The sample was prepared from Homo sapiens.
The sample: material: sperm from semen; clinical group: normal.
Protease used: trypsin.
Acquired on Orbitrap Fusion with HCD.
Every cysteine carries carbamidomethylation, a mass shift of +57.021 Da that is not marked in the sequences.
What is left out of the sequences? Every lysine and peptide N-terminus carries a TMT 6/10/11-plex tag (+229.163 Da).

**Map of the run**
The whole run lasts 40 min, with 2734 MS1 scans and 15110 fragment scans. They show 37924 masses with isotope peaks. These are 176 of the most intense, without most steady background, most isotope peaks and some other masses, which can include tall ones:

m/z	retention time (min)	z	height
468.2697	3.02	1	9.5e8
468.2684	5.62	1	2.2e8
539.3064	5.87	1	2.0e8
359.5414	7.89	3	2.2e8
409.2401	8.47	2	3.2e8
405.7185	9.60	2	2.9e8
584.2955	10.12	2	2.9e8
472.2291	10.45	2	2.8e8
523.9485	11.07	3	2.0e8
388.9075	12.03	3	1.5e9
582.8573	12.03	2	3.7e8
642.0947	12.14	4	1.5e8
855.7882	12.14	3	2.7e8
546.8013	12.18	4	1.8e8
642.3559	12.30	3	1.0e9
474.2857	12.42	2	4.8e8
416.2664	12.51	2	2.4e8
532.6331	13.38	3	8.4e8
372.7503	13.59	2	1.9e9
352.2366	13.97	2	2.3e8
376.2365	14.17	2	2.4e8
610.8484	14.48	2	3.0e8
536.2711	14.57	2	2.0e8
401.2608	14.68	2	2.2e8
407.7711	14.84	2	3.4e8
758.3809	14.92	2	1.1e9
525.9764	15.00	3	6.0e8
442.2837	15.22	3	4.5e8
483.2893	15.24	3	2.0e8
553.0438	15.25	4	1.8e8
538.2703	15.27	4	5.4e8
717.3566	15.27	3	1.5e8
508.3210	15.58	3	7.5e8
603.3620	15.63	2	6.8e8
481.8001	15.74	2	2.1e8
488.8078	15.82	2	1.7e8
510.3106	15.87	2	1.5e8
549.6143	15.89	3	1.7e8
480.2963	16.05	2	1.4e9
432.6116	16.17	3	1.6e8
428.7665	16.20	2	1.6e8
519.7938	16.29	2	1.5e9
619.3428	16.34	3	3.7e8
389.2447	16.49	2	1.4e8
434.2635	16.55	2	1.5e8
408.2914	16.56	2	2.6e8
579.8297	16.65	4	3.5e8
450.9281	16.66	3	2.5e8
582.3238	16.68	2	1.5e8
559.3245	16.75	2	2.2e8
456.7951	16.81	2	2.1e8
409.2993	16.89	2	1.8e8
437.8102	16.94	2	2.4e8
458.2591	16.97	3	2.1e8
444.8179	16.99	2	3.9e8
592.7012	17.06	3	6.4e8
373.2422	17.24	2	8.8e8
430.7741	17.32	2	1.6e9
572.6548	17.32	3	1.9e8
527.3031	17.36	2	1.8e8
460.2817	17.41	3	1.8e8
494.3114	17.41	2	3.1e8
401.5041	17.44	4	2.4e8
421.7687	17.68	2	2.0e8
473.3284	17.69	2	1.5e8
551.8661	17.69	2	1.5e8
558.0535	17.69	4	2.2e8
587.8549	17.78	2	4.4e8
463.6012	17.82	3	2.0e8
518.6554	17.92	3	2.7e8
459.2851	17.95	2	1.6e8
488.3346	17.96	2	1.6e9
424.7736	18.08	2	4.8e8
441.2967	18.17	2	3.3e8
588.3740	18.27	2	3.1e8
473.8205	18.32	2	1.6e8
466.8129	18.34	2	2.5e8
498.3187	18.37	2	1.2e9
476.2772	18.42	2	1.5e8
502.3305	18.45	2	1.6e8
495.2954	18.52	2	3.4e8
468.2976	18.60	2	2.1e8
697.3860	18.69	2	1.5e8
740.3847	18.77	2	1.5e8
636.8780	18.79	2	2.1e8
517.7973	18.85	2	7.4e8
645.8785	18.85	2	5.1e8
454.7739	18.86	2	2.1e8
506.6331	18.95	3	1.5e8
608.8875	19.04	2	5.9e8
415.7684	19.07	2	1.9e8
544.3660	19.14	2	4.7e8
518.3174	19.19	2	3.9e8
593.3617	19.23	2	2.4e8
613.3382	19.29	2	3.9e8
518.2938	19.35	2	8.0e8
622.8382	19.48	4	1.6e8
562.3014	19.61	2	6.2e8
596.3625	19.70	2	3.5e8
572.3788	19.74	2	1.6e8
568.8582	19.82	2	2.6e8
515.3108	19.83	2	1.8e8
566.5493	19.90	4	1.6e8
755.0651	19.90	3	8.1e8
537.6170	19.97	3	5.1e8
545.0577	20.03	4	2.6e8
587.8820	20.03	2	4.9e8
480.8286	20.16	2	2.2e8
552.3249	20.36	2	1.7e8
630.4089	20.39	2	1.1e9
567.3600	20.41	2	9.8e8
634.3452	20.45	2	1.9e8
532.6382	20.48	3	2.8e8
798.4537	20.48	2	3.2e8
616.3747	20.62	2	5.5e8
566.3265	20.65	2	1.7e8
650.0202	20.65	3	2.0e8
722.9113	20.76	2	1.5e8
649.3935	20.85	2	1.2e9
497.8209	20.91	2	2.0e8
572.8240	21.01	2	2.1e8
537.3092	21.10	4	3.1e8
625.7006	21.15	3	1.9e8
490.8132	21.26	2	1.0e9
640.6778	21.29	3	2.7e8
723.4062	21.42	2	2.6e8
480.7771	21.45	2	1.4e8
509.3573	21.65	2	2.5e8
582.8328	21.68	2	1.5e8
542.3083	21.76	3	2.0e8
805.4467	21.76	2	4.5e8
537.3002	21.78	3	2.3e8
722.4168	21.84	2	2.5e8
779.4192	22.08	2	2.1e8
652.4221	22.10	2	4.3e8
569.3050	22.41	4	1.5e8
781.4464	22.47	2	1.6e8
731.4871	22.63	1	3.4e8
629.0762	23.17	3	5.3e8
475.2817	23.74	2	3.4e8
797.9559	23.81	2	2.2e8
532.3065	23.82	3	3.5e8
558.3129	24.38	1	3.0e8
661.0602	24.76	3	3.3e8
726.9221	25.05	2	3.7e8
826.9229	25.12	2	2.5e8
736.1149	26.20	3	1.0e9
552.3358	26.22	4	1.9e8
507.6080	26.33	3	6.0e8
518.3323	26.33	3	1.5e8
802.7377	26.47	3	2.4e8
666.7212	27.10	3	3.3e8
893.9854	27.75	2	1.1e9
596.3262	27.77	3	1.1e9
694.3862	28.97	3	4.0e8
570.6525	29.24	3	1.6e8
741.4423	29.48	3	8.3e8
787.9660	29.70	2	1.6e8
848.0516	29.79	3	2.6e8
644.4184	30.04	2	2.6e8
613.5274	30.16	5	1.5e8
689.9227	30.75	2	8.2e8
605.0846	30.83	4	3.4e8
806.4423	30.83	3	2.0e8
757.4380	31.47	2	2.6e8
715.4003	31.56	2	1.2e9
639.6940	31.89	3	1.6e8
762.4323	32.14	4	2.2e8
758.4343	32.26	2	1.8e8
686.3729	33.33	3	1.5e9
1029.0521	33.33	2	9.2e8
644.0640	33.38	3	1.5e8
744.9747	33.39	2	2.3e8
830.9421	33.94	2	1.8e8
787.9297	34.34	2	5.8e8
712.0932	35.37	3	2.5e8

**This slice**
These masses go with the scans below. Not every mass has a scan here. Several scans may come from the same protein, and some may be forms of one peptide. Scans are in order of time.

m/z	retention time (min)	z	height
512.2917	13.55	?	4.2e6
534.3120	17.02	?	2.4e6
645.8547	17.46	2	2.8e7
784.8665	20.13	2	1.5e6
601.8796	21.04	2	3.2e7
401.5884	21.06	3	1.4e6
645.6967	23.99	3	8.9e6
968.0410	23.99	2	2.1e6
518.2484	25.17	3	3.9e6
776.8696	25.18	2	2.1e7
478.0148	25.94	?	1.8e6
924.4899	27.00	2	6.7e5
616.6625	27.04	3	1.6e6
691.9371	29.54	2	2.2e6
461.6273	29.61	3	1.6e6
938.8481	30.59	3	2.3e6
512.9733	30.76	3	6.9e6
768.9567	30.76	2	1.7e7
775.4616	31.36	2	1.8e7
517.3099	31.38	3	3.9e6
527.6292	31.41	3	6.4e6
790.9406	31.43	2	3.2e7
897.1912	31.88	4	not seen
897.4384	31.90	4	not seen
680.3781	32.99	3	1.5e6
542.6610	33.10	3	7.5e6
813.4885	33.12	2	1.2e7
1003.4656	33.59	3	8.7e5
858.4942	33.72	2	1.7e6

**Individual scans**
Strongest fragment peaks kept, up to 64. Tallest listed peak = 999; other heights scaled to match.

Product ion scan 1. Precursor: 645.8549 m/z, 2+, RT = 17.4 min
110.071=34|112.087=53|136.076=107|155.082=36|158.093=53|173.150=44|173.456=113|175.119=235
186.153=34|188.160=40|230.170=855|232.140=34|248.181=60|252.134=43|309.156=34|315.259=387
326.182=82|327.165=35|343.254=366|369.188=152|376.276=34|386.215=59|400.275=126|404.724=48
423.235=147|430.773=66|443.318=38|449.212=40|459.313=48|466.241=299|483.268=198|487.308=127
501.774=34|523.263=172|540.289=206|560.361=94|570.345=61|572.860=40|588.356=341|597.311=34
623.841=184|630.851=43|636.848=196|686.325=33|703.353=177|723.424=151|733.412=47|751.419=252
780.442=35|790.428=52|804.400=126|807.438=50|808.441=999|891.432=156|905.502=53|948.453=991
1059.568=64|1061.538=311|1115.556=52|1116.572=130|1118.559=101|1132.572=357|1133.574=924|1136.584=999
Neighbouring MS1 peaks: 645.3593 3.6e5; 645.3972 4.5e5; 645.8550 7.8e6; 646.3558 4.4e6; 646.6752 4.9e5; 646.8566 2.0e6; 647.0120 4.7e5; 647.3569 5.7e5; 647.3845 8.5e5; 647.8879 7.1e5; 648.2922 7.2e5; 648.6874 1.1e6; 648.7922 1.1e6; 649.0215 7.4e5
Possible identities:
1) IGSTYGPPGGR, probability 0.99
From: Dynein axonemal heavy chain 8 (DNAH8, Q96JB1)
Labelled peaks:
m/z 808.441: b6
m/z 948.453: y10
m/z 230.170: whole tag
m/z 315.259: a1
m/z 343.254: b1
m/z 588.356: b4
m/z 466.241: y5-NH3
m/z 751.419: b5
m/z 175.119: y1
m/z 540.289: y6
m/z 483.268: y5
m/z 636.848: p-H2O²⁺
m/z 703.353: y7
m/z 523.263: y6-NH3
m/z 891.432: y9
m/z 369.188: y4-NH3
m/z 723.424: a5
m/z 487.308: b3
m/z 804.400: y8
m/z 400.275: b2
m/z 136.076: imm Y
m/z 560.361: a4
m/z 1059.568: b9
m/z 570.345: b4-H2O
m/z 386.215: y4
m/z 905.502: b7
m/z 158.093: y1-NH3
m/z 112.087: imm R-NH3
m/z 790.428: b6-H2O
m/z 459.313: a3
m/z 733.412: b5-H2O
m/z 252.134: internal GPP
m/z 155.082: internal GP
m/z 780.442: a6
m/z 232.140: y2
m/z 309.156: internal GPPG
m/z 686.325: y7-NH3

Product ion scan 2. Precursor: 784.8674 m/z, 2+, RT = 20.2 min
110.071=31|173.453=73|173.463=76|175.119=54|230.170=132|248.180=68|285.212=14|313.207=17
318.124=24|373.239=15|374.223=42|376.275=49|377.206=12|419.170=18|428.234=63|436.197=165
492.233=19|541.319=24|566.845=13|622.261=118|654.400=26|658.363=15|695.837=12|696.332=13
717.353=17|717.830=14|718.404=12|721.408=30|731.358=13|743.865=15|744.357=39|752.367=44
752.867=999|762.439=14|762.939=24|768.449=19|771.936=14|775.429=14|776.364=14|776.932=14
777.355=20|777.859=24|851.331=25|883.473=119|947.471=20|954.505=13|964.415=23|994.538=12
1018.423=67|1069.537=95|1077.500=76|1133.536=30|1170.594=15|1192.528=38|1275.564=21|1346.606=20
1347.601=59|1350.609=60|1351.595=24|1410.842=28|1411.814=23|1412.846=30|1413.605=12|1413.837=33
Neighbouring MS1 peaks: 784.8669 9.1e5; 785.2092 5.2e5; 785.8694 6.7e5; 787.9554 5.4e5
Possible identities:
1) M(ox)DLLNDADTCR, probability 0.99
From: Dynein axonemal heavy chain 8 (DNAH8, Q96JB1)
Labelled peaks:
m/z 752.867: p-CH4SO²⁺
m/z 436.197: y3
m/z 230.170: whole tag
m/z 883.473: b6-CH4SO
m/z 622.261: y5
m/z 1069.537: b8-CH4SO
m/z 1077.500: y9
m/z 428.234: b2-CH4SO
m/z 175.119: y1
m/z 1192.528: y10
m/z 1133.536: b8
m/z 654.400: b4-CH4SO
m/z 851.331: y7
m/z 318.124: y2-NH3
m/z 541.319: b3-CH4SO
m/z 964.415: y8
m/z 947.471: b6
m/z 492.233: b2
m/z 768.449: b5-CH4SO
m/z 419.170: y3-NH3
m/z 954.505: b7-CH4SO
m/z 718.404: b4
m/z 377.206: b1

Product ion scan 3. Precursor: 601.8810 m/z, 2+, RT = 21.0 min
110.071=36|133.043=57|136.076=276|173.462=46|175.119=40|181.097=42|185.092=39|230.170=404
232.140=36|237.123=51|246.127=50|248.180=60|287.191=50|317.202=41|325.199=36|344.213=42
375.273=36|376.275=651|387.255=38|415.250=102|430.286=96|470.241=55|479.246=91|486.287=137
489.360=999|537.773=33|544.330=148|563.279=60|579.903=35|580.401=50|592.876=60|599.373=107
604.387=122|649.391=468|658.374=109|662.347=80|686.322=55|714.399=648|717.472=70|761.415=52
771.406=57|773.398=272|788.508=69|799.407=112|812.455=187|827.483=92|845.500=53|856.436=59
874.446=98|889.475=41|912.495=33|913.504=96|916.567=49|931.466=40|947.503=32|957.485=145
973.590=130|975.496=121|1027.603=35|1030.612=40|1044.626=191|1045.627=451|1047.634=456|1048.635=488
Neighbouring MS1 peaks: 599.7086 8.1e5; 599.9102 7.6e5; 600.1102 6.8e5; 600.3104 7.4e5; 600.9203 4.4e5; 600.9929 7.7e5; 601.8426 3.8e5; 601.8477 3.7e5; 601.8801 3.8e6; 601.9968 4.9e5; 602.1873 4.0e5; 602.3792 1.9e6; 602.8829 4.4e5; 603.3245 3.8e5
Possible identities:
1) GGAALDLK, probability 0.99
From: Dynein axonemal heavy chain 8 (DNAH8, Q96JB1)
Labelled peaks:
m/z 489.360: y2
m/z 376.275: y1
m/z 714.399: b6
m/z 230.170: whole tag
m/z 486.287: b4
m/z 604.387: y3
m/z 599.373: b5
m/z 415.250: b3
m/z 827.483: b7
m/z 717.472: y4
m/z 788.508: y5
m/z 592.876: p-H2O²⁺
m/z 287.191: b1
m/z 916.567: y7
m/z 344.213: b2
m/z 387.255: a3

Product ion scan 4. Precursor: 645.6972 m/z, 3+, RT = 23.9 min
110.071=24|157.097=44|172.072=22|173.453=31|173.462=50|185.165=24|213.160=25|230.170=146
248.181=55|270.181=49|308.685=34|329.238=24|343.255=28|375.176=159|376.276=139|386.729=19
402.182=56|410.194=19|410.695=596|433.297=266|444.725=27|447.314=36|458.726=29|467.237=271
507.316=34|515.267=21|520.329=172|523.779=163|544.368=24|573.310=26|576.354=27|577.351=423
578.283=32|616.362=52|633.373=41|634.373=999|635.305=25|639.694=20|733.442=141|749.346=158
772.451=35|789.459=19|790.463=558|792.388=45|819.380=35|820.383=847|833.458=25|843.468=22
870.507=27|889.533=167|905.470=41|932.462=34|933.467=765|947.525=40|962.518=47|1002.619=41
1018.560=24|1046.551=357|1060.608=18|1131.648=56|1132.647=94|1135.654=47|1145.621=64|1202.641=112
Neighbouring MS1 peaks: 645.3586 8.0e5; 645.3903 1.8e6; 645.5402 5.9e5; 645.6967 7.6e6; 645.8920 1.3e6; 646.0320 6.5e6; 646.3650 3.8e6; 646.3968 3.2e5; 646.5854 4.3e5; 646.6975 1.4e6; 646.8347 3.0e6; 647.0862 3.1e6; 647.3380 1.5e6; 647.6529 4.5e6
Possible identities:
1) TSCGNALLVGVGGSGK, probability 0.99
From: Dynein axonemal heavy chain 8 (DNAH8, Q96JB1)
Labelled peaks:
m/z 634.373: y5
m/z 820.383: b6
m/z 933.467: b7
m/z 790.463: y7
m/z 577.351: y4
m/z 1046.551: b8
m/z 433.297: y2
m/z 520.329: y3
m/z 889.533: y8
m/z 749.346: b5
m/z 230.170: whole tag
m/z 733.442: y6
m/z 376.276: y1
m/z 1202.641: b10
m/z 1145.621: b9
m/z 616.362: y5-H2O
m/z 270.181: internal LVG
m/z 792.388: a6
m/z 157.097: internal VG
m/z 1002.619: y9
m/z 905.470: a7
m/z 772.451: y7-H2O
m/z 308.685: y5-H2O²⁺
m/z 578.283: b3
m/z 213.160: internal LV
m/z 635.305: b4
m/z 185.165: internal LV-CO
m/z 1018.560: a8
m/z 172.072: internal GN
m/z 639.694: p-H2O³⁺
m/z 386.729: y7-H2O²⁺

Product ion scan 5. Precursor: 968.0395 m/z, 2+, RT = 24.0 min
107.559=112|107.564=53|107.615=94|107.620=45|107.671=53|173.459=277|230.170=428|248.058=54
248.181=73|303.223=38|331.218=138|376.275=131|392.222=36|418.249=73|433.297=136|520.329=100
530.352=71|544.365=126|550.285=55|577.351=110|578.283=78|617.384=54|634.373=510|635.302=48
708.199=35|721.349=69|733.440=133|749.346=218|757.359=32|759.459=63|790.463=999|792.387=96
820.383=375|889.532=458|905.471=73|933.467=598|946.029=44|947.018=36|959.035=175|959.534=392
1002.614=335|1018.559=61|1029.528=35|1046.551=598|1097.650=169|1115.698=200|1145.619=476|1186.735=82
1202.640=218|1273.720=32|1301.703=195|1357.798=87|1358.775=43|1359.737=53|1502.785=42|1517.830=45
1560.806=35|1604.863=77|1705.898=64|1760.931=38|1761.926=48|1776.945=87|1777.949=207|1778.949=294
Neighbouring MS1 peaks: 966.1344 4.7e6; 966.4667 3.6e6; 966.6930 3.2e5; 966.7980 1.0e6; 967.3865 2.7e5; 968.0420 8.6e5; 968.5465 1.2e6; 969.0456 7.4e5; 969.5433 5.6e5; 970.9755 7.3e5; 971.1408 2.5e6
Same neutral mass as scan 4, in a different charge state and at about the same time. Shared peaks include scan 4's y2, y3, y4, y5, y6, y7, y8 and y9.
Possible identities:
1) TSCGNALLVGVGGSGK, probability 0.99
From: Dynein axonemal heavy chain 8 (DNAH8, Q96JB1)
Labelled peaks:
m/z 790.463: y7
m/z 1046.551: b8
m/z 933.467: b7
m/z 634.373: y5
m/z 1145.619: b9
m/z 889.532: y8
m/z 230.170: whole tag
m/z 959.534: p-NH3²⁺
m/z 820.383: b6
m/z 1002.614: y9
m/z 1202.640: b10
m/z 749.346: b5
m/z 1115.698: y10
m/z 1301.703: b11
m/z 959.035: p-H2O²⁺
m/z 331.218: b1
m/z 433.297: y2
m/z 733.440: y6
m/z 376.275: y1
m/z 577.351: y4
m/z 520.329: y3
m/z 792.387: a6
m/z 1357.798: y13
m/z 1186.735: y11
m/z 578.283: b3
m/z 1604.863: y15
m/z 418.249: b2
m/z 905.471: a7
m/z 721.349: a5
m/z 1018.559: a8
m/z 550.285: a3
m/z 635.302: b4
m/z 1517.830: y14
m/z 1502.785: b14
m/z 303.223: a1
m/z 1029.528: b8-NH3
m/z 1273.720: a11

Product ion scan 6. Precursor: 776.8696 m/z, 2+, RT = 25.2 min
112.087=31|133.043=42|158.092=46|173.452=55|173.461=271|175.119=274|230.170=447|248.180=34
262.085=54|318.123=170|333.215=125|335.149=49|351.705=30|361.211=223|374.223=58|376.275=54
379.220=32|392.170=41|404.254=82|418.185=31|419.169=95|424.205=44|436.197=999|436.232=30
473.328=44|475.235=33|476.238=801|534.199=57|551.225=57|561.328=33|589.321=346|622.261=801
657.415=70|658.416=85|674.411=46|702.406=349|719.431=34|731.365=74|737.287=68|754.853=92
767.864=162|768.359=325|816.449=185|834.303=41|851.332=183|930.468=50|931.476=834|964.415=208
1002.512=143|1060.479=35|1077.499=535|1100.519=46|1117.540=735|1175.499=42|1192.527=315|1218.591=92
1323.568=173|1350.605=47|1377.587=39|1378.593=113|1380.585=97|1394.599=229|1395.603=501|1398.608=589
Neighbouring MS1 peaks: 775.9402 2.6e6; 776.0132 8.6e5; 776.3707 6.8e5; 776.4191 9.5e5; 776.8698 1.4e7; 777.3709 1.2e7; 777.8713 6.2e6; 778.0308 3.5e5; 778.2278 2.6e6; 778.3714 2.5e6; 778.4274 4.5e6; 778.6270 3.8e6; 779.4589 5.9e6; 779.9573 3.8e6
Relative to scan 2, the neutral mass is about 16.00 Da lighter. Recurring here: that scan's y1, y3, y5, y7, y8, y9 and y10. Moved by the same mass: that scan's b1 to 361.211, b2 to 476.238, b4 to 702.406, b6 to 931.476, b8 to 1117.540.
Possible identities:
1) MDLLNDADTCR, probability 0.99
From: Dynein axonemal heavy chain 8 (DNAH8, Q96JB1)
Labelled peaks:
m/z 436.197: y3
m/z 931.476: b6
m/z 622.261: y5
m/z 476.238: b2
m/z 1117.540: b8
m/z 1077.499: y9
m/z 230.170: whole tag
m/z 702.406: b4
m/z 589.321: b3
m/z 768.359: p-NH3²⁺
m/z 1192.527: y10
m/z 175.119: y1
m/z 361.211: b1
m/z 964.415: y8
m/z 816.449: b5
m/z 851.332: y7
m/z 318.123: y2-NH3
m/z 767.864: p-H2O²⁺
m/z 1002.512: b7
m/z 333.215: a1
m/z 419.169: y3-NH3
m/z 1218.591: b9
m/z 737.287: y6
m/z 534.199: y4-NH3
m/z 551.225: y4
m/z 262.085: internal TC
m/z 335.149: y2
m/z 1100.519: b8-NH3
m/z 158.092: y1-NH3
m/z 674.411: a4
m/z 133.043: imm C(cam)
m/z 1175.499: y10-NH3
m/z 834.303: y7-NH3
m/z 1060.479: y9-NH3
m/z 561.328: a3
m/z 418.185: y3-H2O
m/z 112.087: imm R-NH3

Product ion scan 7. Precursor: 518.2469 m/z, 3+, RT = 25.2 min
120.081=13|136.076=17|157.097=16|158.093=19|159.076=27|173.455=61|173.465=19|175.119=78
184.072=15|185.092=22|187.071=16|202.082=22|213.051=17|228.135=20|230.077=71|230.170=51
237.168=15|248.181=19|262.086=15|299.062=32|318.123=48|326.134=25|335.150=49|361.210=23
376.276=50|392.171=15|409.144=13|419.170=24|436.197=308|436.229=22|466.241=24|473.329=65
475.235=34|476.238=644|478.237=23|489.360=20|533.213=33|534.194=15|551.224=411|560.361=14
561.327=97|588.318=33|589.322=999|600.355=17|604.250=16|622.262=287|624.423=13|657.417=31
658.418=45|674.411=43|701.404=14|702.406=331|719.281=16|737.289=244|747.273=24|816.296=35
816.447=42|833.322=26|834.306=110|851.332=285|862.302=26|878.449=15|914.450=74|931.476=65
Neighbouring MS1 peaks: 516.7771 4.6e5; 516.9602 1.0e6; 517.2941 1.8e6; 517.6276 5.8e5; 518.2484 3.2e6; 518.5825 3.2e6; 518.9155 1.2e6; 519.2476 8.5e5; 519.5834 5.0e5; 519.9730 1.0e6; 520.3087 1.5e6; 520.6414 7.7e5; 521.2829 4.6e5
The same neutral mass as scan 6, in a different charge state and at about the same time. The peaks in common include scan 6's b6, y1, y2, y3, y4, y5, y6 and y7.
Possible identities:
1) MDLLNDADTCR, probability 0.99
From: Dynein axonemal heavy chain 8 (DNAH8, Q96JB1)
Labelled peaks:
m/z 589.322: b3
m/z 476.238: b2
m/z 551.224: y4
m/z 702.406: b4
m/z 436.197: y3
m/z 622.262: y5
m/z 851.332: y7
m/z 737.289: y6
m/z 834.306: y7-NH3
m/z 561.327: a3
m/z 175.119: y1
m/z 914.450: b6-NH3
m/z 230.077: internal ND
m/z 931.476: b6
m/z 230.170: whole tag
m/z 335.150: y2
m/z 318.123: y2-NH3
m/z 674.411: a4
m/z 816.447: b5
m/z 533.213: y4-H2O
m/z 159.076: internal DA-CO
m/z 833.322: y7-H2O
m/z 419.170: y3-NH3
m/z 361.210: b1
m/z 202.082: internal ND-CO
m/z 228.135: internal LN
m/z 158.093: y1-NH3
m/z 604.250: y5-H2O
m/z 187.071: internal DA
m/z 719.281: y6-H2O
m/z 262.086: internal TC
m/z 534.194: y4-NH3

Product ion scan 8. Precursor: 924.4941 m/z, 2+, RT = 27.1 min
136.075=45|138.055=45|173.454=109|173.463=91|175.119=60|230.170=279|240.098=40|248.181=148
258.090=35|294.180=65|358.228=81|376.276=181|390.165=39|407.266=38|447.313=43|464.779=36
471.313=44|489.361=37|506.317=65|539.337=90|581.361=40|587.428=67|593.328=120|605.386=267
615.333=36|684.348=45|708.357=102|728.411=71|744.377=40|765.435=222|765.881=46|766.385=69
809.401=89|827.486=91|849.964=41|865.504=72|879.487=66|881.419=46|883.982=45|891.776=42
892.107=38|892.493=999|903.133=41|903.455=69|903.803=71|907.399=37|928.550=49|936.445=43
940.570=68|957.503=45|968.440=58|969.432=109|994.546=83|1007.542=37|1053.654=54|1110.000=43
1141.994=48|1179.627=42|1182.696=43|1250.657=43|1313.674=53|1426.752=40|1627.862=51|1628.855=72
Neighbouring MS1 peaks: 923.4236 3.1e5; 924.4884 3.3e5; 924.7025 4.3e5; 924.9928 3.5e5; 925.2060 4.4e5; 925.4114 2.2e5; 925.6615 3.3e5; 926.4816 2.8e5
Possible identities:
1) QIEQVLIESEQM(ox)R, probability 0.90
From: Dynein axonemal heavy chain 8 (DNAH8, Q96JB1)
Labelled peaks:
m/z 892.493: p-CH4SO²⁺
m/z 230.170: whole tag
m/z 827.486: b5
m/z 358.228: b1
m/z 728.411: b4
m/z 940.570: b6
m/z 175.119: y1
m/z 1053.654: b7
m/z 1313.674: y11-CH4SO
m/z 957.503: y8-CH4SO
m/z 471.313: b2
m/z 1182.696: b8
m/z 1426.752: y12-CH4SO

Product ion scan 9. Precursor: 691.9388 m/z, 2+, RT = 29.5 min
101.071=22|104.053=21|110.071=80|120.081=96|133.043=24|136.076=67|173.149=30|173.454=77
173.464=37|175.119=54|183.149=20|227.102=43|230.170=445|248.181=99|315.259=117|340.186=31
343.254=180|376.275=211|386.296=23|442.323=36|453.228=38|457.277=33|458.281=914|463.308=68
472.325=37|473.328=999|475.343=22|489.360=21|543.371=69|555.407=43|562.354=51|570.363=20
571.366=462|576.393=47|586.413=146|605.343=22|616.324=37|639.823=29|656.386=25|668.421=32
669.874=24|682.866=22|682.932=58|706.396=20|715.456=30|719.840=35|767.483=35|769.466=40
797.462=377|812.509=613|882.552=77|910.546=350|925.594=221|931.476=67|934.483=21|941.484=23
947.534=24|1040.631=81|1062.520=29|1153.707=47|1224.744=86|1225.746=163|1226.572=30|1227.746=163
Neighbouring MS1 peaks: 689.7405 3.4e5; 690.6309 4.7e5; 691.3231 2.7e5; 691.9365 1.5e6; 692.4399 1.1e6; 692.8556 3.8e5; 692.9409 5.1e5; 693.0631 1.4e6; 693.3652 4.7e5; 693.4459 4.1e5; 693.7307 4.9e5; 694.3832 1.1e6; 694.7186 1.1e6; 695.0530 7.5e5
Possible identities:
1) LDLPEIPK, probability 0.99
From: Dynein axonemal heavy chain 8 (DNAH8, Q96JB1)
Labelled peaks:
m/z 473.328: y2
m/z 458.281: b2
m/z 812.509: y5
m/z 571.366: b3
m/z 230.170: whole tag
m/z 797.462: b5
m/z 910.546: b6
m/z 925.594: y6
m/z 376.275: y1
m/z 343.254: b1
m/z 586.413: y3
m/z 315.259: a1
m/z 882.552: a6
m/z 543.371: a3
m/z 682.932: p-H2O²⁺
m/z 227.102: internal PE
m/z 769.466: a5
m/z 668.421: b4
m/z 340.186: internal LPE
m/z 715.456: y4

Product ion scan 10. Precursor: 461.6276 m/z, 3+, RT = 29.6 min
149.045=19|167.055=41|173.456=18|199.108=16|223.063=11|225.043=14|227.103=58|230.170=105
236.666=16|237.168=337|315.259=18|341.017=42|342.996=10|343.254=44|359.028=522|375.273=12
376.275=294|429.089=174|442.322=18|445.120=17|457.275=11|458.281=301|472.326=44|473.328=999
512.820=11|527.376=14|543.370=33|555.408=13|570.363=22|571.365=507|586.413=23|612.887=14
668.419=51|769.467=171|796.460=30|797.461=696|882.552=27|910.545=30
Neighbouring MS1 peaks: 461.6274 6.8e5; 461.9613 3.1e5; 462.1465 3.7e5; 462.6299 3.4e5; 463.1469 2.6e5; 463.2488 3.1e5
The same neutral mass as scan 9, in a different charge state and at about the same time. Recurring here: scan 9's b2, b3, b4, b5, b6, y1, y2 and y3.
Possible identities:
1) LDLPEIPK, probability 0.99
From: Dynein axonemal heavy chain 8 (DNAH8, Q96JB1)
Labelled peaks:
m/z 473.328: y2
m/z 797.461: b5
m/z 571.365: b3
m/z 237.168: y2²⁺
m/z 458.281: b2
m/z 376.275: y1
m/z 769.467: a5
m/z 230.170: whole tag
m/z 227.103: internal PE
m/z 668.419: b4
m/z 343.254: b1
m/z 543.370: a3
m/z 910.545: b6
m/z 882.552: a6
m/z 586.413: y3
m/z 315.259: a1
m/z 199.108: internal PE-CO

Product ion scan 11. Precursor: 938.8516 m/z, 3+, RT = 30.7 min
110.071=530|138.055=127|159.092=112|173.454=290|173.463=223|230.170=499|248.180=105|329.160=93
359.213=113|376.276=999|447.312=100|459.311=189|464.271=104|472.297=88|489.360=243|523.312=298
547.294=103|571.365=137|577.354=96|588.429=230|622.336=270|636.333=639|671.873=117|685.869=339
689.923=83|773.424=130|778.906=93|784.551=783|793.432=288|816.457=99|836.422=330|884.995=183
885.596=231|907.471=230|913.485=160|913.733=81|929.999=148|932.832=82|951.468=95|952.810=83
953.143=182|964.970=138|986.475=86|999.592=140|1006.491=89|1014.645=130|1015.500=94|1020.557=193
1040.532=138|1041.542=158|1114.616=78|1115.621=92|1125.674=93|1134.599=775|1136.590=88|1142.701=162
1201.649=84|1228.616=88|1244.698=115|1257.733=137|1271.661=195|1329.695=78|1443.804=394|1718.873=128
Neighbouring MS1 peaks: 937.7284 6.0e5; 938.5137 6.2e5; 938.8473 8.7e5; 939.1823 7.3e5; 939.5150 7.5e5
Possible identities:
1) AYITDGGLNHVWDQETPVVLK isolated at M+1, probability 0.99
From: Dynein axonemal heavy chain 8 (DNAH8, Q96JB1)
Labelled peaks:
m/z 376.276: y1
m/z 784.551: y5
m/z 1134.599: b9
m/z 636.333: b10²⁺
m/z 110.071: imm H
m/z 230.170: whole tag
m/z 1443.804: y10
m/z 685.869: b11²⁺
m/z 836.422: b13²⁺
m/z 793.432: b5
m/z 489.360: y2
m/z 885.596: y6
m/z 588.429: y3
m/z 907.471: b7
m/z 1271.661: b10
m/z 1020.557: b8
m/z 1142.701: y8
m/z 964.970: b15²⁺
m/z 1257.733: y9
m/z 1014.645: y7
m/z 159.092: imm W
m/z 464.271: b2
m/z 577.354: b3
m/z 1015.500: b16²⁺
m/z 1125.674: y8-NH3
m/z 778.906: b12²⁺
m/z 1006.491: b16-H2O²⁺
m/z 932.832: p-NH3³⁺

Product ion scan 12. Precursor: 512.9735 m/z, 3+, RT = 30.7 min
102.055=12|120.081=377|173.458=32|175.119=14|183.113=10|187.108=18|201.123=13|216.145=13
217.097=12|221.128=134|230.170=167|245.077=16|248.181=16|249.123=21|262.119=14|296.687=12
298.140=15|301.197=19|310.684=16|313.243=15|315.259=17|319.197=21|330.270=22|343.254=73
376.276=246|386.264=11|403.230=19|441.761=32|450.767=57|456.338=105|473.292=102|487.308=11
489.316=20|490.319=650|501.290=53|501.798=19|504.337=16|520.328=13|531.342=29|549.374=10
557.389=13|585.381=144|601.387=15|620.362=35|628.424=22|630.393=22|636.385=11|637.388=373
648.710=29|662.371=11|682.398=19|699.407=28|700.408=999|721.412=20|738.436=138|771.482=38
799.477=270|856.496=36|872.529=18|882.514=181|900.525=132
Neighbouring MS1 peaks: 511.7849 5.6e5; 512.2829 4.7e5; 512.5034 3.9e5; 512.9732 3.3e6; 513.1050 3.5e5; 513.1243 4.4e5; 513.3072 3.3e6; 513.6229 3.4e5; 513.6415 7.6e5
Possible identities:
1) LLEDVTFNK, probability 0.99
From: Dynein axonemal heavy chain 8 (DNAH8, Q96JB1)
Labelled peaks:
m/z 700.408: b4
m/z 490.319: y2
m/z 120.081: imm F
m/z 637.388: y3
m/z 799.477: b5
m/z 376.276: y1
m/z 882.514: b6-H2O
m/z 230.170: whole tag
m/z 585.381: b3
m/z 738.436: y4
m/z 221.128: internal TF-CO
m/z 900.525: b6
m/z 456.338: b2
m/z 473.292: y2-NH3
m/z 343.254: b1
m/z 771.482: a5
m/z 620.362: y3-NH3
m/z 319.197: y3²⁺
m/z 249.123: internal TF
m/z 721.412: y4-NH3
m/z 682.398: b4-H2O
m/z 872.529: a6
m/z 315.259: a1
m/z 310.684: y3-NH3²⁺
m/z 245.077: internal ED
m/z 262.119: internal FN
m/z 201.123: internal VT
m/z 557.389: a3
m/z 102.055: imm E
m/z 183.113: internal VT-H2O

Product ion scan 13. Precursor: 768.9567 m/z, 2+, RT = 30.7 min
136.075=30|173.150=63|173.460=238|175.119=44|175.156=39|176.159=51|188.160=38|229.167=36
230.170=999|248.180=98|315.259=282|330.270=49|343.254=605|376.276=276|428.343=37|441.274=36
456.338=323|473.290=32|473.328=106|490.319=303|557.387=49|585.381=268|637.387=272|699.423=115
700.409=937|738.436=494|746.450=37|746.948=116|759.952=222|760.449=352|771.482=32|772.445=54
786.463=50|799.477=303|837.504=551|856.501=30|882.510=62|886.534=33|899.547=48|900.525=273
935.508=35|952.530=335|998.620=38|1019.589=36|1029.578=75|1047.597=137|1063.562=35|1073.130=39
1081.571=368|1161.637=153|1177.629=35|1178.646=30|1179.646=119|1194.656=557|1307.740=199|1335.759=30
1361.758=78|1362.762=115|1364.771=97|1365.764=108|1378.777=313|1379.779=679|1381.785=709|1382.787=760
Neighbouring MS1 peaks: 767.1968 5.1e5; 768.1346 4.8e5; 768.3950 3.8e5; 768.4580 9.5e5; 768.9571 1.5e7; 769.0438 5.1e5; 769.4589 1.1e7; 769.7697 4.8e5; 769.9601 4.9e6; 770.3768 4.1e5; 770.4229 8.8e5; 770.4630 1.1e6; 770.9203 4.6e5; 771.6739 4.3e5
The same neutral mass as scan 12, in a different charge state and at about the same time. The peaks in common include scan 12's b3, b4, b5, b6, y1, y2, y3 and y4.
Possible identities:
1) LLEDVTFNK, probability 0.99
From: Dynein axonemal heavy chain 8 (DNAH8, Q96JB1)
Labelled peaks:
m/z 230.170: whole tag
m/z 700.409: b4
m/z 343.254: b1
m/z 1194.656: y8
m/z 837.504: y5
m/z 738.436: y4
m/z 1081.571: y7
m/z 760.449: p-NH3²⁺
m/z 952.530: y6
m/z 456.338: b2
m/z 490.319: y2
m/z 799.477: b5
m/z 315.259: a1
m/z 376.276: y1
m/z 900.525: b6
m/z 637.387: y3
m/z 585.381: b3
m/z 759.952: p-H2O²⁺
m/z 1161.637: b8
m/z 1047.597: b7
m/z 1029.578: b7-H2O
m/z 882.510: b6-H2O
m/z 557.387: a3
m/z 428.343: a2
m/z 935.508: y6-NH3
m/z 1063.562: y7-H2O
m/z 1177.629: y8-NH3
m/z 473.290: y2-NH3
m/z 771.482: a5

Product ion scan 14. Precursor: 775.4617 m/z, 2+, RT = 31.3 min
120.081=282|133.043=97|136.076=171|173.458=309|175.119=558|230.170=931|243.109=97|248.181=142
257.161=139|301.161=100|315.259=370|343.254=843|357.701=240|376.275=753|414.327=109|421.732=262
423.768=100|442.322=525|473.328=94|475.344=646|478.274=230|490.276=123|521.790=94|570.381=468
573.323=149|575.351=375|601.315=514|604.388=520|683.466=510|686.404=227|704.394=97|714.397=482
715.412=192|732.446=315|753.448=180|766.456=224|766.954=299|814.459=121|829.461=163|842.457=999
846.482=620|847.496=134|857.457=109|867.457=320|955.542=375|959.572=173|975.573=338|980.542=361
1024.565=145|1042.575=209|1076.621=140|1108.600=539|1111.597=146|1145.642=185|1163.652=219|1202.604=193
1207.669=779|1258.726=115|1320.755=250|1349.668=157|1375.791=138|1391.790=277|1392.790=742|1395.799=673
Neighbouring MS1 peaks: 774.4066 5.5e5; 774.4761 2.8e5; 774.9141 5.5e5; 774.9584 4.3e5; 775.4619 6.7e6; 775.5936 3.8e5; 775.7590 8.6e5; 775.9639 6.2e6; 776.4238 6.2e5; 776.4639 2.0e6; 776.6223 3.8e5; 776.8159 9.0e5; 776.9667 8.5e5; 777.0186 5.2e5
Possible identities:
1) LVQLYETSLVR, probability 0.99
From: Dynein axonemal heavy chain 8 (DNAH8, Q96JB1)
Labelled peaks:
m/z 230.170: whole tag
m/z 343.254: b1
m/z 1207.669: y10
m/z 175.119: y1
m/z 1108.600: y9
m/z 442.322: b2
m/z 683.466: b4
m/z 570.381: b3
m/z 575.351: y5
m/z 315.259: a1
m/z 980.542: y8
m/z 975.573: b6
m/z 867.457: y7
m/z 766.954: p-NH3²⁺
m/z 766.456: p-H2O²⁺
m/z 1163.652: b8
m/z 1145.642: b8-H2O
m/z 136.076: imm Y
m/z 1076.621: b7
m/z 257.161: y2-NH3
m/z 1258.726: b9-H2O
m/z 414.327: a2
m/z 704.394: y6

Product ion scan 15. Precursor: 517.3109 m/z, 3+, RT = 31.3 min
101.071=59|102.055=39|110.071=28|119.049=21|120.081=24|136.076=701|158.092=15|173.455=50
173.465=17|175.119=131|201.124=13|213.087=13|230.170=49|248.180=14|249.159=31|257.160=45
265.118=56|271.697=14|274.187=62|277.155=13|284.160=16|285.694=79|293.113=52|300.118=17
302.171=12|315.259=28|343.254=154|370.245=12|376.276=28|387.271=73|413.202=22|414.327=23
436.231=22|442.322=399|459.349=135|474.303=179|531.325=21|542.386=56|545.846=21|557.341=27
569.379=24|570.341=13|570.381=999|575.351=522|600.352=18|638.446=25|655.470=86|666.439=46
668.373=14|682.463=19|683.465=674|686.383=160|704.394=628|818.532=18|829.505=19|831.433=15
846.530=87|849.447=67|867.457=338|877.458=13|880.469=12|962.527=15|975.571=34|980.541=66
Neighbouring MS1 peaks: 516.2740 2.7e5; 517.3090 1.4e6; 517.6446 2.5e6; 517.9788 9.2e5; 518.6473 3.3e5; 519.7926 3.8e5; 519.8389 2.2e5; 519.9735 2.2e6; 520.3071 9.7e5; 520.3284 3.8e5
The same neutral mass as scan 14, in a different charge state and at about the same time. Recurring here: that scan's b3, b4, b6, y1, y5, y6, y7 and y8.
Possible identities:
1) LVQLYETSLVR, probability 0.99
From: Dynein axonemal heavy chain 8 (DNAH8, Q96JB1)
Labelled peaks:
m/z 570.381: b3
m/z 136.076: imm Y
m/z 683.465: b4
m/z 704.394: y6
m/z 575.351: y5
m/z 442.322: b2
m/z 867.457: y7
m/z 474.303: y4
m/z 686.383: y6-H2O
m/z 343.254: b1
m/z 175.119: y1
m/z 846.530: b5
m/z 655.470: a4
m/z 387.271: y3
m/z 849.447: y7-H2O
m/z 980.541: y8
m/z 274.187: y2
m/z 101.071: imm Q
m/z 542.386: a3
m/z 265.118: internal YE-CO
m/z 293.113: internal YE
m/z 230.170: whole tag
m/z 666.439: b4-NH3
m/z 257.160: y2-NH3
m/z 102.055: imm E
m/z 975.571: b6
m/z 249.159: internal LY-CO
m/z 315.259: a1
m/z 557.341: y5-H2O
m/z 414.327: a2
m/z 829.505: b5-NH3
m/z 818.532: a5
m/z 284.160: internal TSL-H2O
m/z 158.092: y1-NH3
m/z 962.527: y8-H2O
m/z 201.124: internal SL
m/z 277.155: internal LY
m/z 370.245: y3-NH3
m/z 302.171: internal TSL

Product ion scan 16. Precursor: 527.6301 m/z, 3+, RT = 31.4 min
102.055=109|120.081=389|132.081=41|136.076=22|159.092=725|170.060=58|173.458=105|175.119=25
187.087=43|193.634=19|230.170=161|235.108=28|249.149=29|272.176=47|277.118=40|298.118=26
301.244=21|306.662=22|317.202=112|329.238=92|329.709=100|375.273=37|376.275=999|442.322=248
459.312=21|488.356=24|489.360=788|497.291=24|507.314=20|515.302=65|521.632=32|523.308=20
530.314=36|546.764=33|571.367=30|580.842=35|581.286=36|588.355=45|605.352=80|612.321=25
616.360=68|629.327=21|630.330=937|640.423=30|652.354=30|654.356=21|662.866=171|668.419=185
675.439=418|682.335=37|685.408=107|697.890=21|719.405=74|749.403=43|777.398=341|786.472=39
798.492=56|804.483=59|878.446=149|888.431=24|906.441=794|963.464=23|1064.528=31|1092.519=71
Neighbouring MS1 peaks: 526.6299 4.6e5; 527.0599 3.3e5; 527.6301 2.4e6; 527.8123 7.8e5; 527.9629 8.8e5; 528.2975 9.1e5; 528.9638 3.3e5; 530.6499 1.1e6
Possible identities:
1) SPTDFEWLK, probability 0.99
From: Dynein axonemal heavy chain 8 (DNAH8, Q96JB1)
Labelled peaks:
m/z 376.275: y1
m/z 630.330: b4
m/z 906.441: b6
m/z 489.360: y2
m/z 159.092: imm W
m/z 675.439: y3
m/z 120.081: imm F
m/z 777.398: b5
m/z 230.170: whole tag
m/z 878.446: a6
m/z 317.202: b1
m/z 102.055: imm E
m/z 329.709: y3-NH3²⁺
m/z 1092.519: b7
m/z 515.302: b3
m/z 804.483: y4
m/z 749.403: a5
m/z 277.118: internal FE
m/z 786.472: y4-H2O
m/z 1064.528: a7
m/z 612.321: b4-H2O
m/z 888.431: b6-H2O
m/z 497.291: b3-H2O

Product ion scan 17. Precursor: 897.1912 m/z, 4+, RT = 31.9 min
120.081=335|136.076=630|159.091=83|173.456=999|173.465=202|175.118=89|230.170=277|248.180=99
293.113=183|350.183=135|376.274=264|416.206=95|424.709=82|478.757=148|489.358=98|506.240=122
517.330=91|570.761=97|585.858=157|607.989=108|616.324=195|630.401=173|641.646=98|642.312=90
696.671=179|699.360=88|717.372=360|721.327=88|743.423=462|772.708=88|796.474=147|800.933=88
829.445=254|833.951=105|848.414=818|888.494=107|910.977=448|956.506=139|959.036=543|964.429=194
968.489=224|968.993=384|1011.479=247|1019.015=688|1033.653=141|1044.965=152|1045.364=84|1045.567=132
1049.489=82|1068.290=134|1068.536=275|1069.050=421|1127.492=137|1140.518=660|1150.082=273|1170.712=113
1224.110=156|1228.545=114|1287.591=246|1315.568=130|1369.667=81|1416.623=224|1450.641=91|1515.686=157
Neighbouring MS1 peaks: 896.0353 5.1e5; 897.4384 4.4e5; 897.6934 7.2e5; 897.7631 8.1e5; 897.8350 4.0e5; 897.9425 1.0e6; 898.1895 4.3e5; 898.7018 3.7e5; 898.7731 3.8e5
Possible identities:
1) GSNQTMYEFYVTDYGDWEHWNKK, probability 0.99
From: Dynein axonemal heavy chain 8 (DNAH8, Q96JB1)
Labelled peaks:
m/z 848.414: b6
m/z 1019.015: y12²⁺
m/z 1140.518: b8
m/z 136.076: imm Y
m/z 743.423: y7²⁺
m/z 910.977: y10²⁺
m/z 968.993: y11²⁺ isotope
m/z 717.372: b5
m/z 120.081: imm F
m/z 230.170: whole tag
m/z 1068.536: y13²⁺
m/z 1150.082: y14²⁺
m/z 376.274: y1
m/z 829.445: y9²⁺
m/z 1011.479: b7
m/z 1287.591: b9
m/z 968.489: y11²⁺
m/z 616.324: b4
m/z 293.113: internal YE
m/z 585.858: y5²⁺
m/z 1033.653: y4
m/z 1170.712: y5
m/z 517.330: y4²⁺
m/z 1450.641: b10
m/z 699.360: b5-H2O
m/z 800.933: y8²⁺
m/z 159.091: imm W
m/z 1369.667: y17²⁺

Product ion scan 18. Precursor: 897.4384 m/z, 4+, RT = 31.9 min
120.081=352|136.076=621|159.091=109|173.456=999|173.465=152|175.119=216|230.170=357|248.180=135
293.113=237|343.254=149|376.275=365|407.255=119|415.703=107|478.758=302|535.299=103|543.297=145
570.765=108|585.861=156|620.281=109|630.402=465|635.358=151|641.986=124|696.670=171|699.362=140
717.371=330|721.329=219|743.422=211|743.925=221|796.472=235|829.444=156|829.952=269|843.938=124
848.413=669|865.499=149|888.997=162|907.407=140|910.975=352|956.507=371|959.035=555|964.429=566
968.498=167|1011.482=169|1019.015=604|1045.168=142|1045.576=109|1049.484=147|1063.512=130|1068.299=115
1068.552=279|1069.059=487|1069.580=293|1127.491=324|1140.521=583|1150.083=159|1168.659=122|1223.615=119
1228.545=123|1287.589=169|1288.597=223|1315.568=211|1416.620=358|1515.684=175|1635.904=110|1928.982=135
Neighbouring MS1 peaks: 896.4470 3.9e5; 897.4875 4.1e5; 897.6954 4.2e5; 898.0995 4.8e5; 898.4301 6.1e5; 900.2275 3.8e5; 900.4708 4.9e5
Possible identities:
1) GSNQTMYEFYVTDYGDWEHWNKK isolated at M+1, probability 0.99
From: Dynein axonemal heavy chain 8 (DNAH8, Q96JB1)
Labelled peaks:
m/z 848.413: b6
m/z 136.076: imm Y
m/z 1019.015: y12²⁺
m/z 1140.521: b8
m/z 1069.059: y13²⁺ isotope
m/z 376.275: y1
m/z 230.170: whole tag
m/z 120.081: imm F
m/z 910.975: y10²⁺
m/z 717.371: b5
m/z 1068.552: y13²⁺
m/z 829.952: y9²⁺ isotope
m/z 1288.597: b9 isotope
m/z 743.925: y7²⁺ isotope
m/z 743.422: y7²⁺
m/z 1287.589: b9
m/z 1011.482: b7
m/z 968.498: y11²⁺
m/z 1150.083: y14²⁺
m/z 585.861: y5²⁺
m/z 829.444: y9²⁺
m/z 699.362: b5-H2O
m/z 1223.615: y15²⁺
m/z 159.091: imm W

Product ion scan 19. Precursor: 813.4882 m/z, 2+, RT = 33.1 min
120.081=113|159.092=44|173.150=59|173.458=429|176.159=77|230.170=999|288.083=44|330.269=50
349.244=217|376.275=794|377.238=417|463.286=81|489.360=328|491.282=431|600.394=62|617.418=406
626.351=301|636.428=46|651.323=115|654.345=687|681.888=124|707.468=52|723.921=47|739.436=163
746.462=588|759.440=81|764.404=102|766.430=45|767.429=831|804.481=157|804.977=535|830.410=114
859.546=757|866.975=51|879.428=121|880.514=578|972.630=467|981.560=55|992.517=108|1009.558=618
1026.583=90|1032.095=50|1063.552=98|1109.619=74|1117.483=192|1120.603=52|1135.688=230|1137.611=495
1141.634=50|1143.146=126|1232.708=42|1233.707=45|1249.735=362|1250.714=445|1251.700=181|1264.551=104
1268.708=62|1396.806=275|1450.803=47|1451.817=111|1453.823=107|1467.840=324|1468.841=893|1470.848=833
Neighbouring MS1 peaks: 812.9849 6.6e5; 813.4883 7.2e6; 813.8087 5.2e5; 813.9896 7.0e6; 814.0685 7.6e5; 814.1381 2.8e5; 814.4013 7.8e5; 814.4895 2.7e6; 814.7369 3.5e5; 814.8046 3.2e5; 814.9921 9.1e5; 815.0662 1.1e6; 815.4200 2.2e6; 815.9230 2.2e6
Possible identities:
1) FNYIIEQIK, probability 0.80
2) FNYLLEQLK, probability 0.20
These differ only by I and L, which have the same mass.
From: Dynein axonemal heavy chain 8 (DNAH8, Q96JB1) (or a close relative)
Labelled peaks (first sequence):
m/z 230.170: whole tag
m/z 767.429: b4
m/z 376.275: y1
m/z 859.546: y5
m/z 654.345: b3
m/z 1009.558: b6
m/z 746.462: y4
m/z 880.514: b5
m/z 804.977: p-NH3²⁺
m/z 1137.611: b7
m/z 972.630: y6
m/z 491.282: b2
m/z 377.238: b1
m/z 617.418: y3
m/z 1249.735: y8
m/z 489.360: y2
m/z 626.351: a3
m/z 1135.688: y7
m/z 349.244: a1
m/z 739.436: a4
m/z 804.481: p-H2O²⁺
m/z 120.081: imm F
m/z 463.286: a2
m/z 1109.619: a7
m/z 600.394: y3-NH3
m/z 981.560: a6

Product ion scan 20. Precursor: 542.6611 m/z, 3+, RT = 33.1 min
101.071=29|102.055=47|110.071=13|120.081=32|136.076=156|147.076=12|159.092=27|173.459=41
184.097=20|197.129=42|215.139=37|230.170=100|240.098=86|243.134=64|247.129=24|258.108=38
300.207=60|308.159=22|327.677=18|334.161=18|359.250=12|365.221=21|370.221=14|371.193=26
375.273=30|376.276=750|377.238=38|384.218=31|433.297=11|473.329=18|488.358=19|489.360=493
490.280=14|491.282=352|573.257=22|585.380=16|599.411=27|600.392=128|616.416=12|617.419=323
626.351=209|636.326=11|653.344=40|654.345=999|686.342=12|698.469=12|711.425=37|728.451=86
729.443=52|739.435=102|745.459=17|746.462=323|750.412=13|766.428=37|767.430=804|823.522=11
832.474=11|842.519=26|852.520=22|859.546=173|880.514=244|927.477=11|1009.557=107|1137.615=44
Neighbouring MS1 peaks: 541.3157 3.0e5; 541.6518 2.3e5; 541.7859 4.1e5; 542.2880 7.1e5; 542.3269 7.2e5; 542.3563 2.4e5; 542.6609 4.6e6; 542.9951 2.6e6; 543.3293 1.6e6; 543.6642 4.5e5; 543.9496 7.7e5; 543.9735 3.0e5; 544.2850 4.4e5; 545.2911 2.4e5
Possible identities:
1) FNYIIEQIK, probability 0.80
2) FNYLLEQLK, probability 0.20
These differ only by I and L, which have the same mass.
From: Dynein axonemal heavy chain 8 (DNAH8, Q96JB1) (or a close relative)
Labelled peaks (first sequence):
m/z 654.345: b3
m/z 767.430: b4
m/z 376.276: y1
m/z 489.360: y2
m/z 491.282: b2
m/z 617.419: y3
m/z 746.462: y4
m/z 880.514: b5
m/z 626.351: a3
m/z 859.546: y5
m/z 136.076: imm Y
m/z 600.392: y3-NH3
m/z 1009.557: b6
m/z 739.435: a4
m/z 230.170: whole tag
m/z 240.098: internal EQ-H2O
m/z 728.451: y4-H2O
m/z 243.134: internal IE
m/z 102.055: imm E
m/z 1137.615: b7
m/z 377.238: b1
m/z 258.108: internal EQ
m/z 215.139: internal IE-CO
m/z 120.081: imm F
m/z 101.071: imm Q
m/z 599.411: y3-H2O
m/z 371.193: internal IEQ
m/z 842.519: y5-NH3
m/z 852.520: a5
m/z 365.221: y4-NH3²⁺
m/z 359.250: y1-NH3

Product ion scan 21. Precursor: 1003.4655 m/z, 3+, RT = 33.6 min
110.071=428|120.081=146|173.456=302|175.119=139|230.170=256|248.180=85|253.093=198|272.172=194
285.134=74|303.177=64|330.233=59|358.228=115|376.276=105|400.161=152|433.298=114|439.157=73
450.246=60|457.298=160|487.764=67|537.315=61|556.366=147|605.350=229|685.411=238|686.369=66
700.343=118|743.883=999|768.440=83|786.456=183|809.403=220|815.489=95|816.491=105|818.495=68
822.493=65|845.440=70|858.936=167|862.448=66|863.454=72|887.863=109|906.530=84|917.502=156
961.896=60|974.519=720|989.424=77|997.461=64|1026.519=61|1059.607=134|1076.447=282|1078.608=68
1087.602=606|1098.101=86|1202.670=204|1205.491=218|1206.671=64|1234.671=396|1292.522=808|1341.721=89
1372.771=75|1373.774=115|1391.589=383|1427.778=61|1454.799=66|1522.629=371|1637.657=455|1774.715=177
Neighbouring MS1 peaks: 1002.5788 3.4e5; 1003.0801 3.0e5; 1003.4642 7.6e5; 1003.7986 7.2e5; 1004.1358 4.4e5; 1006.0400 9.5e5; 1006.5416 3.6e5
Possible identities:
1) QVVETMGLFHDMVSESCESYFQR, probability 0.99
From: Dynein axonemal heavy chain 8 (DNAH8, Q96JB1)
Labelled peaks:
m/z 743.883: b11²⁺
m/z 1292.522: y10
m/z 974.519: b7
m/z 1087.602: b8
m/z 1637.657: y13
m/z 110.071: imm H
m/z 1234.671: b9
m/z 1391.589: y11
m/z 1522.629: y12
m/z 1076.447: y8
m/z 230.170: whole tag
m/z 685.411: b4
m/z 809.403: b12²⁺
m/z 1205.491: y9
m/z 253.093: internal HD
m/z 786.456: b5
m/z 1774.715: y14
m/z 858.936: b13²⁺
m/z 457.298: b2
m/z 917.502: b6
m/z 400.161: internal FHD
m/z 556.366: b3
m/z 120.081: imm F
m/z 175.119: y1
m/z 1059.607: a8
m/z 700.343: y5
m/z 358.228: b1
m/z 887.863: y14²⁺
m/z 768.440: b5-H2O
m/z 285.134: internal FH
m/z 686.369: b10²⁺
m/z 1206.671: a9
m/z 303.177: y2
m/z 997.461: p-H2O³⁺
m/z 450.246: y3
m/z 330.233: a1

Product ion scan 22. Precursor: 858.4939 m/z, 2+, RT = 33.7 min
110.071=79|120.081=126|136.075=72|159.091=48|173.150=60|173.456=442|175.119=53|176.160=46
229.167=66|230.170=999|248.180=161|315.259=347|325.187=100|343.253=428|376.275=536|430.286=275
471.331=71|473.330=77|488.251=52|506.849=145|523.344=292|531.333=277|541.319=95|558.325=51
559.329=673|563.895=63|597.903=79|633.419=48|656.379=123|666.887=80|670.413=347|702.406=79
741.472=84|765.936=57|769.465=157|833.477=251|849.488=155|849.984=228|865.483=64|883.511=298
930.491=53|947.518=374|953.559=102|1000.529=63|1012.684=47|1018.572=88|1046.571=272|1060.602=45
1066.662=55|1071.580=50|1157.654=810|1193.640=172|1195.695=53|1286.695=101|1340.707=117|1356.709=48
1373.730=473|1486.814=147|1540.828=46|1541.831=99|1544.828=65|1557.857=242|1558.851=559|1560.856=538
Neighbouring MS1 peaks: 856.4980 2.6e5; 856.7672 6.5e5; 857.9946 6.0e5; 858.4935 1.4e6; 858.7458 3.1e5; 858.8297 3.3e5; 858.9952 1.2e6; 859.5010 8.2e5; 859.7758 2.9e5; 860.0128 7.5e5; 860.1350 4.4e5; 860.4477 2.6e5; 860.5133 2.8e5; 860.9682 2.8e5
Possible identities:
1) ISEPINYFFK, probability 0.99
From: Dynein axonemal heavy chain 8 (DNAH8, Q96JB1)
Labelled peaks:
m/z 230.170: whole tag
m/z 1157.654: y7
m/z 559.329: b3
m/z 376.275: y1
m/z 1373.730: y9
m/z 343.253: b1
m/z 947.518: y5
m/z 315.259: a1
m/z 670.413: y3
m/z 883.511: b6
m/z 523.344: y2
m/z 531.333: a3
m/z 430.286: b2
m/z 1046.571: b7
m/z 833.477: y4
m/z 849.984: p-NH3²⁺
m/z 1193.640: b8
m/z 769.465: b5
m/z 849.488: p-H2O²⁺
m/z 120.081: imm F
m/z 656.379: b4
m/z 1340.707: b9
m/z 1286.695: y8
m/z 325.187: internal PIN
m/z 541.319: b3-H2O
m/z 1018.572: a7
m/z 741.472: a5
m/z 136.075: imm Y
m/z 930.491: y5-NH3
m/z 488.251: internal PINY
m/z 1356.709: y9-NH3
m/z 1060.602: y6

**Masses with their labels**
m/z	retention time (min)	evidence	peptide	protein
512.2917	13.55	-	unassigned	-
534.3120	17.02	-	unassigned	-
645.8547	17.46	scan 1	IGSTYGPPGGR	DNAH8
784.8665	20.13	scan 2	M(ox)DLLNDADTCR	DNAH8
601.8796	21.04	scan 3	GGAALDLK	DNAH8
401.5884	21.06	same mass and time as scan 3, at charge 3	GGAALDLK	DNAH8
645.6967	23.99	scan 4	TSCGNALLVGVGGSGK	DNAH8
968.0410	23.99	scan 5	TSCGNALLVGVGGSGK	DNAH8
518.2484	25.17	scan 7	MDLLNDADTCR	DNAH8
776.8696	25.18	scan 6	MDLLNDADTCR	DNAH8
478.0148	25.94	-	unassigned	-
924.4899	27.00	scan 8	QIEQVLIESEQM(ox)R	DNAH8
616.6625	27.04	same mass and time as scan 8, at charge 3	QIEQVLIESEQM(ox)R	DNAH8
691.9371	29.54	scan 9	LDLPEIPK	DNAH8
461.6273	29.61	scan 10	LDLPEIPK	DNAH8
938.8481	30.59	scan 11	AYITDGGLNHVWDQETPVVLK isolated at M+1	DNAH8
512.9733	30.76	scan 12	LLEDVTFNK	DNAH8
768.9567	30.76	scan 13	LLEDVTFNK	DNAH8
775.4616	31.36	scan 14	LVQLYETSLVR	DNAH8
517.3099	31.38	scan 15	LVQLYETSLVR	DNAH8
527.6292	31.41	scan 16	SPTDFEWLK	DNAH8
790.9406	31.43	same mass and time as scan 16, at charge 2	SPTDFEWLK	DNAH8
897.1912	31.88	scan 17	GSNQTMYEFYVTDYGDWEHWNKK	DNAH8
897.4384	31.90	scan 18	GSNQTMYEFYVTDYGDWEHWNKK isolated at M+1	DNAH8
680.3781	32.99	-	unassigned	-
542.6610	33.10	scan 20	FNYIIEQIK (I or L uncertain)	DNAH8 (or a close relative)
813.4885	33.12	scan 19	FNYIIEQIK (I or L uncertain)	DNAH8 (or a close relative)
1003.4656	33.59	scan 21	QVVETMGLFHDMVSESCESYFQR	DNAH8
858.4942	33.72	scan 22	ISEPINYFFK	DNAH8

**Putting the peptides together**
- Scans 1, 2, 3, 4, 5, 6, 7, 8, 9, 10, 11, 12, 13, 14, 15, 16, 17, 18, 19, 20, 21 and 22: 14 peptides of Dynein axonemal heavy chain 8 (DNAH8, Q96JB1). These scans cover residues 152-164, 186-194, 299-319, 528-537, 1776-1784, 2111-2121, 2381-2411, 2506-2516, 2811-2826, 3008-3030, 3337-3347, 3611-3619 and 3786-3793 of its 4490 residues. 1 of the peptides could also come from a close relative.